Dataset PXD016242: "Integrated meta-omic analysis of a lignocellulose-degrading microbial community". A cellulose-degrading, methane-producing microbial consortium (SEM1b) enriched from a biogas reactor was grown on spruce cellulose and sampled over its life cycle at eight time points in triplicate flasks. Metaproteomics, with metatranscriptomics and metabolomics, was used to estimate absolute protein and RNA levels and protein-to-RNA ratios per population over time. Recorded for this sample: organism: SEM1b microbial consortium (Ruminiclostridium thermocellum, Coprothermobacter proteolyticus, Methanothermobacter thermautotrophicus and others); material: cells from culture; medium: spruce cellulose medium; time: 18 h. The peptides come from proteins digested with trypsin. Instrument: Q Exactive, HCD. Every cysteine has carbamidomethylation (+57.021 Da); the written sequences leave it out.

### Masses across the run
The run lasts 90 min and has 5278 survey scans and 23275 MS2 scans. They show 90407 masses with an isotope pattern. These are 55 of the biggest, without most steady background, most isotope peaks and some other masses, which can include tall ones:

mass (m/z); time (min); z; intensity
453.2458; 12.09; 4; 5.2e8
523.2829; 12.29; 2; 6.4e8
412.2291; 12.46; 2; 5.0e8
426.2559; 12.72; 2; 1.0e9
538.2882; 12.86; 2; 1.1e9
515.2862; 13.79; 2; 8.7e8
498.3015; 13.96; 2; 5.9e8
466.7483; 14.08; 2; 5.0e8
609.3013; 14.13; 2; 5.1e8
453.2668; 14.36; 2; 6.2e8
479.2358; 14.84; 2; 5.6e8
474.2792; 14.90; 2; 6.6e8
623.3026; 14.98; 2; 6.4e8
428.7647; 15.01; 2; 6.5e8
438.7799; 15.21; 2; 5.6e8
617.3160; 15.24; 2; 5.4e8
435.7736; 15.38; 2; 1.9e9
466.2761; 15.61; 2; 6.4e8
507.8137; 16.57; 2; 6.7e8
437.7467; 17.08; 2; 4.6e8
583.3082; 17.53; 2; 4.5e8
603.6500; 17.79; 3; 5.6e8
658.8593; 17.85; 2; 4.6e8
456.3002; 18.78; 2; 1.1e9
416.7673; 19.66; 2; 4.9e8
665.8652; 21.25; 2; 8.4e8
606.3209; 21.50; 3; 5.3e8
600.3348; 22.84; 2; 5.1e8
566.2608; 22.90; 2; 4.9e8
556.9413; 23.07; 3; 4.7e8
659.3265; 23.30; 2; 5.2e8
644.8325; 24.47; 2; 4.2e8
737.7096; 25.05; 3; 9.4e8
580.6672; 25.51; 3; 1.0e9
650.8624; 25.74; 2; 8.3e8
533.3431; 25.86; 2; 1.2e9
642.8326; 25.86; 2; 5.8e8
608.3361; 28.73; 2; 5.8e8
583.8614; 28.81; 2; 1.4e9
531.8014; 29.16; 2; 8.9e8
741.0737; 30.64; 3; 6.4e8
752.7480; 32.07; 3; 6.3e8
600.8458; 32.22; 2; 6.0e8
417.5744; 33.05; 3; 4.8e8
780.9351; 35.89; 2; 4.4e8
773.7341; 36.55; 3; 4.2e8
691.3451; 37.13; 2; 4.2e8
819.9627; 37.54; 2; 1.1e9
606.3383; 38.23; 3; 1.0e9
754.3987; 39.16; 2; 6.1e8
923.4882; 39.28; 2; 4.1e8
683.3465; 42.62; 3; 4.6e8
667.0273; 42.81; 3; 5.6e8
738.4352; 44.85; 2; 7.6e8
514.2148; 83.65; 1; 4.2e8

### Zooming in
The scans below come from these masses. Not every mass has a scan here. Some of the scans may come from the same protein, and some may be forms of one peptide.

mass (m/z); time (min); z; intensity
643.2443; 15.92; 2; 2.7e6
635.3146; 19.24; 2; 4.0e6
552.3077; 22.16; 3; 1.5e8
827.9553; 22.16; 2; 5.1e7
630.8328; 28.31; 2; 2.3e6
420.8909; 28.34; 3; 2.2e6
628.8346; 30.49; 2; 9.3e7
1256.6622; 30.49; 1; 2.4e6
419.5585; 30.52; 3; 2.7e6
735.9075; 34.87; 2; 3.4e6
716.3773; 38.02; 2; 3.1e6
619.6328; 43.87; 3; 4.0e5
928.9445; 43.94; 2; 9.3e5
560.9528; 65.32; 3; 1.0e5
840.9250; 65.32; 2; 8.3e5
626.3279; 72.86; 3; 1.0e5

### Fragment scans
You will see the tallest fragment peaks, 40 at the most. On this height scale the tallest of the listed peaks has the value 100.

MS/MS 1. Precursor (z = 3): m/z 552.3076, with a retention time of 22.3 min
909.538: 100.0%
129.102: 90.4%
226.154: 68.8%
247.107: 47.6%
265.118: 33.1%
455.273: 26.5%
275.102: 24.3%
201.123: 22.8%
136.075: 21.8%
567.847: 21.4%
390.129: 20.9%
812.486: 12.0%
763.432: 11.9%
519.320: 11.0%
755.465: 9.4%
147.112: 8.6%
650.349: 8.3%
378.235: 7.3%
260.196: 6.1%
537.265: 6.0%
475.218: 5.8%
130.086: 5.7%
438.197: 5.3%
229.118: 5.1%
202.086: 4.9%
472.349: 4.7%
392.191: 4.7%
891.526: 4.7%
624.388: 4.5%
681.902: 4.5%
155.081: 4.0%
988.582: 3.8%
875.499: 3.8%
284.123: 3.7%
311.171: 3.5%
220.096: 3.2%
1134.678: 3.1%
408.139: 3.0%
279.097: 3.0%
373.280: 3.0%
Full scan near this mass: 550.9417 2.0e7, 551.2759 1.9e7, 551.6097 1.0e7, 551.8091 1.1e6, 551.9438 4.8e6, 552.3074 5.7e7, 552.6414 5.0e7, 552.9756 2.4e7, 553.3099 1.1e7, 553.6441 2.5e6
Best candidate: no peptide assigned

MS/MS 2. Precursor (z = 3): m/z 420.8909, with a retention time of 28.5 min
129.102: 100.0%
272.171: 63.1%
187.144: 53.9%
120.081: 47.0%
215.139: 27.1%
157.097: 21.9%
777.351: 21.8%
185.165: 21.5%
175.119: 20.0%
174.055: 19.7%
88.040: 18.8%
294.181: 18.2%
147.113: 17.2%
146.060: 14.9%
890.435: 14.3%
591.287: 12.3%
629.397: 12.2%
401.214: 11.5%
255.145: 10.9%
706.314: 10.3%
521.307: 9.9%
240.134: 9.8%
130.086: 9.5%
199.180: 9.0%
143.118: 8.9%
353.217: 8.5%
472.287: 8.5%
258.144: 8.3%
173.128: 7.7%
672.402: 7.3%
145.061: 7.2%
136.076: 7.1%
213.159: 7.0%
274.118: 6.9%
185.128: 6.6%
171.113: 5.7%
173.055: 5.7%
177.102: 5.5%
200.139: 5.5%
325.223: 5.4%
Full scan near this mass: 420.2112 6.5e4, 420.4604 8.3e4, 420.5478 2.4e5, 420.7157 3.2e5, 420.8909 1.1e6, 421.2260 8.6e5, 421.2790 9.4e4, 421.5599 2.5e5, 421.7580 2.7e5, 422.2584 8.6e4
Best candidate: GVTLIADW(+3.99)EPR - fairly confident, 90%
Protein: L-threonine 3-dehydrogenase Tdh (tdh, L7VMY8, Thermoclostridium stercorarium)
Peak annotations: 88.04 D immonium, 129.10 a2, 157.10 b2, 175.12 y1, 185.13 IA internal, 187.14 TL-CO internal, 215.14 TL internal, 240.13 b3-H2O, 255.15 y2-NH3, 258.14 b3, 272.17 y2, 353.22 b4-H2O, 401.21 y3, 591.29 y4, 706.31 y5, 777.35 y6, 890.44 y7

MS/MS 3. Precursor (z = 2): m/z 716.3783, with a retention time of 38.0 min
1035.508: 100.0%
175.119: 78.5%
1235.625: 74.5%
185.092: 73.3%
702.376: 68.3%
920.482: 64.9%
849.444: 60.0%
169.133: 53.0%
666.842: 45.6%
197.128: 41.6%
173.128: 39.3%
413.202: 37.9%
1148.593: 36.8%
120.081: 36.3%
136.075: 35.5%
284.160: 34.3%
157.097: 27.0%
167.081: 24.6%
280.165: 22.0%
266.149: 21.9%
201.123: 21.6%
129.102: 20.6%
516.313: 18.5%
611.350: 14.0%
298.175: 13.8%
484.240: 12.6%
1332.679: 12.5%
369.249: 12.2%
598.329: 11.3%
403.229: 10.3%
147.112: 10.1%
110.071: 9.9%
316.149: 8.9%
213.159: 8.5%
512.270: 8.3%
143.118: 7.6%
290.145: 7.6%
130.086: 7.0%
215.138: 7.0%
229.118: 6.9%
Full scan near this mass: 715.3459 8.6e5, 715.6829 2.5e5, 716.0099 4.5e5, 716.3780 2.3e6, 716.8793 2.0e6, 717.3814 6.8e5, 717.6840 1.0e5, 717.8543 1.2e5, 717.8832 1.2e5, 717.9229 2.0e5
Best candidate: VPSIDAFGEIIDR - confident, 99%
Protein: Iron-containing alcohol dehydrogenase (Cthe_2579, A3DIK0, Acetivibrio thermocellus)
Peak annotations: 120.08 F immonium, 157.10 PS-CO internal, 167.08 PS-H2O internal, 169.13 a2, 173.13 SI-CO internal, 175.12 y1, 185.09 PS internal, 197.13 b2, 201.12 SI internal, 229.12 ID internal, 266.15 b3-H2O, 280.17 PSI-H2O internal, 284.16 b3, 290.15 y2, 298.18 PSI internal, 316.15 SID internal, 403.23 y3, 413.20 PSID internal, 484.24 PSIDA internal, 512.27 b5, 516.31 y4, 666.84 y12(2+), 702.38 y6, 849.44 y7, 920.48 y8, 1035.51 y9, 1148.59 y10, 1235.63 y11, 1332.68 y12

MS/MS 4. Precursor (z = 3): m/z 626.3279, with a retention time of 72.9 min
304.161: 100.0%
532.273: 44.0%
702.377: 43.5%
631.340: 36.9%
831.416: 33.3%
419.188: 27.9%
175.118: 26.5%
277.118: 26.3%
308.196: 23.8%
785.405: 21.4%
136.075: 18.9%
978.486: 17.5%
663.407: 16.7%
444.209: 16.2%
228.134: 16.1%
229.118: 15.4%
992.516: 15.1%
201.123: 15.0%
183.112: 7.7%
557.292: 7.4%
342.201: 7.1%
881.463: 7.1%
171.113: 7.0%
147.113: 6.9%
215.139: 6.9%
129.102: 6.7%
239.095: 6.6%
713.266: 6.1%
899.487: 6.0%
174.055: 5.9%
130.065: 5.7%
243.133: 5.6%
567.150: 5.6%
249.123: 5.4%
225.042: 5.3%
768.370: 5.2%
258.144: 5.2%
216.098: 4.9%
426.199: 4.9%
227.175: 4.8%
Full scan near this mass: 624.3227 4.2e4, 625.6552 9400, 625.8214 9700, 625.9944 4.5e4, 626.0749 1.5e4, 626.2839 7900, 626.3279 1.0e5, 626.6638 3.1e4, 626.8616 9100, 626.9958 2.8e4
Best candidate: unknown
Seems to contain ions of: LNTDIIDIFEAVIDER (3+), giving 175.12 y1, 228.13 b2, 304.16 y2, 419.19 y3, 444.21 b4, 532.27 y4, 557.29 b5, 631.34 y5, 702.38 y6, 785.41 b7, 831.42 y7, 978.49 y8

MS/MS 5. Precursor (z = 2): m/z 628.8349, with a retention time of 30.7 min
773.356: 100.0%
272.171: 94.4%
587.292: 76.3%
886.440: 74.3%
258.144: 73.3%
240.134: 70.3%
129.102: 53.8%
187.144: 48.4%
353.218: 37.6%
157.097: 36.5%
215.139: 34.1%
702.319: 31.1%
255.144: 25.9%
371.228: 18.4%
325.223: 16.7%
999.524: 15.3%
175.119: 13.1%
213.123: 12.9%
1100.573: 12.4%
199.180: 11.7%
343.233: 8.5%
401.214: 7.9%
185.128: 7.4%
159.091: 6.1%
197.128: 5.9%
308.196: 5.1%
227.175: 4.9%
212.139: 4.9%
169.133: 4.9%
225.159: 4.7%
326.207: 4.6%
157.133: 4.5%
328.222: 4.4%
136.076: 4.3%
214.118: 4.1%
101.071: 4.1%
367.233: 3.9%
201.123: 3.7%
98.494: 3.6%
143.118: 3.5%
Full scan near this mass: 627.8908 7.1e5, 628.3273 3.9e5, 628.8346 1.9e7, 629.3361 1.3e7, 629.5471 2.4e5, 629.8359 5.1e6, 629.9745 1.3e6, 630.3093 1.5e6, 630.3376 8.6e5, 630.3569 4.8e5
Compared with scan 2, the neutral mass is about 4.00 Da lighter. The peaks in common include that scan's b2, b3, y1, y2 and y3. Moved by the same mass: that scan's y4 to 587.29, y5 to 702.32, y6 to 773.36, y7 to 886.44.
Best candidate: GVTLIADWEPR - confident, 99%
Protein: L-threonine 3-dehydrogenase Tdh (tdh, L7VMY8, Thermoclostridium stercorarium)
Peak annotations: 129.10 a2, 157.10 b2, 157.13 IA-CO internal, 159.09 W immonium, 175.12 y1, 185.13 IA internal, 187.14 TL-CO internal, 197.13 TL-H2O internal, 199.18 LI-CO internal, 201.12 VT internal, 215.14 TL internal, 227.18 LI internal, 240.13 b3-H2O, 255.14 y2-NH3, 258.14 b3, 272.17 y2, 328.22 TLI internal, 343.23 a4, 353.22 b4-H2O, 371.23 b4, 401.21 y3, 587.29 y4, 702.32 y5, 773.36 y6, 886.44 y7, 999.52 y8, 1100.57 y9

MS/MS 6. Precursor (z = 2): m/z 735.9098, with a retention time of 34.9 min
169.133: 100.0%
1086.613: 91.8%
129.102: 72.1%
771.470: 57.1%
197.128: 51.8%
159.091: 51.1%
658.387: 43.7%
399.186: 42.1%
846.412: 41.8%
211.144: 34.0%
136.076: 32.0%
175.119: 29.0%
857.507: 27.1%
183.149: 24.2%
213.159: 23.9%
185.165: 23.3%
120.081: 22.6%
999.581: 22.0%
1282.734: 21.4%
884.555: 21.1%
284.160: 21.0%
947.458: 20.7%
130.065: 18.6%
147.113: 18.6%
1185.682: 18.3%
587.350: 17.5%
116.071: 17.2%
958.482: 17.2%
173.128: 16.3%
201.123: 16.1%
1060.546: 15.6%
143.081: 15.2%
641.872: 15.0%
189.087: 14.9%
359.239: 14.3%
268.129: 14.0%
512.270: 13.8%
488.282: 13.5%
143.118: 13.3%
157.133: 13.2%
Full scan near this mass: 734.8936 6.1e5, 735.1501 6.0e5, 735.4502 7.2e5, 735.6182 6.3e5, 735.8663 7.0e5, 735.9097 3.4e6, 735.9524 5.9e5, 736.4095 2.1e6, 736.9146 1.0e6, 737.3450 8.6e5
Best candidate: STPVSDILAVEAIR - confident, 99%
Protein: Iron-containing alcohol dehydrogenase (Cthe_2579, A3DIK0, Acetivibrio thermocellus)
Peak annotations: 175.12 y1, 189.09 b2, 268.13 b3-H2O, 284.16 PVS internal, 359.24 y3, 399.19 PVSD internal, 488.28 y4, 512.27 PVSDI internal, 587.35 y5, 641.87 y12(2+), 658.39 y6, 771.47 y7, 884.56 y8, 999.58 y9, 1086.61 y10, 1185.68 y11, 1282.73 y12

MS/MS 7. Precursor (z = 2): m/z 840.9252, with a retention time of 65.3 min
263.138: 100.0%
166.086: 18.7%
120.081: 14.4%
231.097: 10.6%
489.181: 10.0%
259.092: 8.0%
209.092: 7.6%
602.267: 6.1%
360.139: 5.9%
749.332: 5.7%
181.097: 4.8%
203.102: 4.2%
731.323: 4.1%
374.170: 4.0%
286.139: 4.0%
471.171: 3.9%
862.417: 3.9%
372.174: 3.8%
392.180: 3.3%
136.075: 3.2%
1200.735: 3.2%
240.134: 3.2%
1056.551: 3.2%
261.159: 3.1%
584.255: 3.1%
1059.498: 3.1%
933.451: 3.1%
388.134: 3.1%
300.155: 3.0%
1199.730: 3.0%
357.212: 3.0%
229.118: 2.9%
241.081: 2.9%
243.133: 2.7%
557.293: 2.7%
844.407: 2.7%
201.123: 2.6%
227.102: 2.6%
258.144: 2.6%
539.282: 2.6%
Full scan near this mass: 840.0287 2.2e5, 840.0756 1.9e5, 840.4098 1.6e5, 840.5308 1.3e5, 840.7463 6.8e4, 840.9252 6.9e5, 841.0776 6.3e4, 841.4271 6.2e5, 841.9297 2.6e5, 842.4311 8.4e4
Best candidate: TEEEIFLAGSLVEPF - confident, 99%
Protein: L-threonine 3-dehydrogenase Tdh (tdh, L7VMY8, Thermoclostridium stercorarium)
Peak annotations: 120.08 F immonium, 166.09 y1, 201.12 SL internal, 203.10 a2, 209.09 EP-H2O internal, 227.10 EP internal, 229.12 VE internal, 231.10 b2, 240.13 GSL-H2O internal, 241.08 EE-H2O internal, 243.13 EI internal, 258.14 GSL internal, 259.09 EE internal, 261.16 IF internal, 263.14 y2, 357.21 GSLV internal, 360.14 b3, 372.17 EEI internal, 374.17 y3-H2O, 388.13 EEE internal, 392.18 y3, 471.17 b4-H2O, 489.18 b4, 584.26 b5-H2O, 602.27 b5, 731.32 b6-H2O, 749.33 b6, 844.41 b7-H2O, 862.42 b7, 933.45 b8, 1059.50 b10-H2O

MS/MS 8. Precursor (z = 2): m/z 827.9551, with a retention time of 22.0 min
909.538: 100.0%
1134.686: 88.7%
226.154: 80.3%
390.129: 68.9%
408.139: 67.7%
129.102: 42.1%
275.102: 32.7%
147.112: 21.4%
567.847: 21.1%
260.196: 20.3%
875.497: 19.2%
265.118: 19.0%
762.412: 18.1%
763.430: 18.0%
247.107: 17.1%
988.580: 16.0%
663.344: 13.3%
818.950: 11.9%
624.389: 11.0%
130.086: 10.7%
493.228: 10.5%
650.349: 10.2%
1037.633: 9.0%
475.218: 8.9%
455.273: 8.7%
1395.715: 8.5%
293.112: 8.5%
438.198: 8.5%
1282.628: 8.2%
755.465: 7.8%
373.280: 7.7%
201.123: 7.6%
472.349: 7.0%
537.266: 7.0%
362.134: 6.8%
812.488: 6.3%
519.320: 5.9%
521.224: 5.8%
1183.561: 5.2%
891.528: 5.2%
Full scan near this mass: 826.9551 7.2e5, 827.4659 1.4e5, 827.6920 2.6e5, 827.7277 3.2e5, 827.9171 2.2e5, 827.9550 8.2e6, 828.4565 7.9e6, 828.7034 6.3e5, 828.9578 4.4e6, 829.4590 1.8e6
Best candidate: no confident match

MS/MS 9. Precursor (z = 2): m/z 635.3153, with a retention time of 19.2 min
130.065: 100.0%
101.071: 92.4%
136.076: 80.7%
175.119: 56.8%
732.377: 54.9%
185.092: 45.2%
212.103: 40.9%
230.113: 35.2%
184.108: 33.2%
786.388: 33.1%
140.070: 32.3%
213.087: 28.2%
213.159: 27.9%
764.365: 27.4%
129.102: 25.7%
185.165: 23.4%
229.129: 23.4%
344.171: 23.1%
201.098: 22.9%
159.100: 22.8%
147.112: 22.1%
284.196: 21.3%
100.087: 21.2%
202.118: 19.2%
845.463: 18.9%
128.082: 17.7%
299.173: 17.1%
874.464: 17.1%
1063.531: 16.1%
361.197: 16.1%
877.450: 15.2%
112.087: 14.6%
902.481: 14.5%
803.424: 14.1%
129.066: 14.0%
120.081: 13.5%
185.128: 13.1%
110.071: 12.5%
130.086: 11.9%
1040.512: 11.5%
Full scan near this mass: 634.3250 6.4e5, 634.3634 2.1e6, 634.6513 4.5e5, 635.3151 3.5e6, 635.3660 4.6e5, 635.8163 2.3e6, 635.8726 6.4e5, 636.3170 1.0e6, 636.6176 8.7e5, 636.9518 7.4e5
Best candidate: unknown

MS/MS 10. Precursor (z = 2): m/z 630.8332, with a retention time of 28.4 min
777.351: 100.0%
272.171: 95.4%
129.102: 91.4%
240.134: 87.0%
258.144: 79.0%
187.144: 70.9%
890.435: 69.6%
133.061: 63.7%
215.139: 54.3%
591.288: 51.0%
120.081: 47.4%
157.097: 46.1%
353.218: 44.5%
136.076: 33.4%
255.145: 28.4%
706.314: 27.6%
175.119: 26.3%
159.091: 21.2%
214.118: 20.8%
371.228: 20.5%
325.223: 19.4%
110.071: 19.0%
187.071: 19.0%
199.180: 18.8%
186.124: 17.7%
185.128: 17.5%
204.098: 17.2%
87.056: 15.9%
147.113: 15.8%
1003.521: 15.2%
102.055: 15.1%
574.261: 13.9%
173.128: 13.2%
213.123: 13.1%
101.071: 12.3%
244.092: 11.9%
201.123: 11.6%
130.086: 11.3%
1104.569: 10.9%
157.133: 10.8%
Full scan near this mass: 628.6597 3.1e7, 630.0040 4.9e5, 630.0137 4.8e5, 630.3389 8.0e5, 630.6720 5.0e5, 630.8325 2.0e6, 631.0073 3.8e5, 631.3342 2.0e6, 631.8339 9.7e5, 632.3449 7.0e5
Same neutral mass as scan 2, in a different charge state and at about the same time. Recurring here: scan 2's b2, b3, y1, y2, y4, y5, y6 and y7.
Best candidate: GVTLIADW(+3.99)EPR - fairly confident, 90%
Protein: L-threonine 3-dehydrogenase Tdh (tdh, L7VMY8, Thermoclostridium stercorarium)
Peak annotations: 102.06 E immonium, 129.10 a2, 157.10 b2, 157.13 IA-CO internal, 159.09 W immonium, 173.13 VT-CO internal, 175.12 y1, 185.13 IA internal, 187.07 AD internal, 187.14 TL-CO internal, 201.12 VT internal, 215.14 TL internal, 240.13 b3-H2O, 255.15 y2-NH3, 258.14 b3, 272.17 y2, 353.22 b4-H2O, 371.23 b4, 574.26 y4-NH3, 591.29 y4, 706.31 y5, 777.35 y6, 890.44 y7, 1003.52 y8, 1104.57 y9

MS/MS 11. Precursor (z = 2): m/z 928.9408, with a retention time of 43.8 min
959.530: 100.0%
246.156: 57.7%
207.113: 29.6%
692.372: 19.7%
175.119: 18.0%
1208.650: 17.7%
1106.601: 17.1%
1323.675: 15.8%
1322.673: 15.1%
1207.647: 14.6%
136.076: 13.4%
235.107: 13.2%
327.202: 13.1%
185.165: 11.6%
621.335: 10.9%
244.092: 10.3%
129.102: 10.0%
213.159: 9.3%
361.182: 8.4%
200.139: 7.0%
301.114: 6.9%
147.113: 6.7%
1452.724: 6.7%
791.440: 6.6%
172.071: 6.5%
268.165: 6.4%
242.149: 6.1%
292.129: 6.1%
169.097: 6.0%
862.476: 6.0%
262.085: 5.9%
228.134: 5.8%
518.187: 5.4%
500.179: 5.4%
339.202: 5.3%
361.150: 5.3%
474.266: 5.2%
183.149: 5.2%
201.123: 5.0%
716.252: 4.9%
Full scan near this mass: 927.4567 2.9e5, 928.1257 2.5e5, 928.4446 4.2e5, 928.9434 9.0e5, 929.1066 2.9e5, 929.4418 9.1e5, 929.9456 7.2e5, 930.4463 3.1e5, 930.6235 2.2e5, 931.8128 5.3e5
Best candidate: SFGNEDTFPAVAFIDAR - confident, 99%
Protein: Iron-containing alcohol dehydrogenase (Cthe_2579, A3DIK0, Acetivibrio thermocellus)
Peak annotations: 169.10 PA internal, 172.07 GN internal, 175.12 y1, 207.11 a2, 235.11 b2, 242.15 AVA internal, 244.09 NE internal, 246.16 y2, 268.17 PAV internal, 292.13 b3, 301.11 GNE internal, 339.20 PAVA internal, 361.18 y3, 474.27 y4, 518.19 b5-NH3, 621.34 y5, 692.37 y6, 791.44 y7, 862.48 y8, 959.53 y9, 1106.60 y10, 1207.65 y11, 1208.65 y11+i, 1322.67 y12, 1323.68 y12+i

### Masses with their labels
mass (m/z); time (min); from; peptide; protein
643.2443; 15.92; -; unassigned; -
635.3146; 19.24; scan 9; unassigned; -
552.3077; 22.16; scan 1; unassigned; -
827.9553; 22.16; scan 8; unassigned; -
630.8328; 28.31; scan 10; GVTLIADW(+3.99)EPR; tdh
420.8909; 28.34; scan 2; GVTLIADW(+3.99)EPR; tdh
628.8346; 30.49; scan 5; GVTLIADWEPR; tdh
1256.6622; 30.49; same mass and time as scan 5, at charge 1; GVTLIADWEPR; tdh
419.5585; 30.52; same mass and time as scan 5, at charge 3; GVTLIADWEPR; tdh
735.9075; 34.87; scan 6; STPVSDILAVEAIR; Iron-containing alcohol dehydrogenase (A3DIK0)
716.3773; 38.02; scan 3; VPSIDAFGEIIDR; Iron-containing alcohol dehydrogenase (A3DIK0)
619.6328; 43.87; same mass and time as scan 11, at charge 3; SFGNEDTFPAVAFIDAR; Iron-containing alcohol dehydrogenase (A3DIK0)
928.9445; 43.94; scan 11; SFGNEDTFPAVAFIDAR; Iron-containing alcohol dehydrogenase (A3DIK0)
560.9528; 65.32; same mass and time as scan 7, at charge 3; TEEEIFLAGSLVEPF; tdh
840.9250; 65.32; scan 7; TEEEIFLAGSLVEPF; tdh
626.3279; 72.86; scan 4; unassigned; -

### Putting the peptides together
- Scans 2, 5, 7 and 10: 2 peptides of L-threonine 3-dehydrogenase Tdh (tdh, L7VMY8, Thermoclostridium stercorarium). These scans cover residues 7-17 and 185-199 of its 399 residues.
- Scans 3, 6 and 11: 3 peptides of Iron-containing alcohol dehydrogenase (Cthe_2579, A3DIK0, Acetivibrio thermocellus). These scans cover residues 160-176, 206-219 and 307-319 of its 368 residues.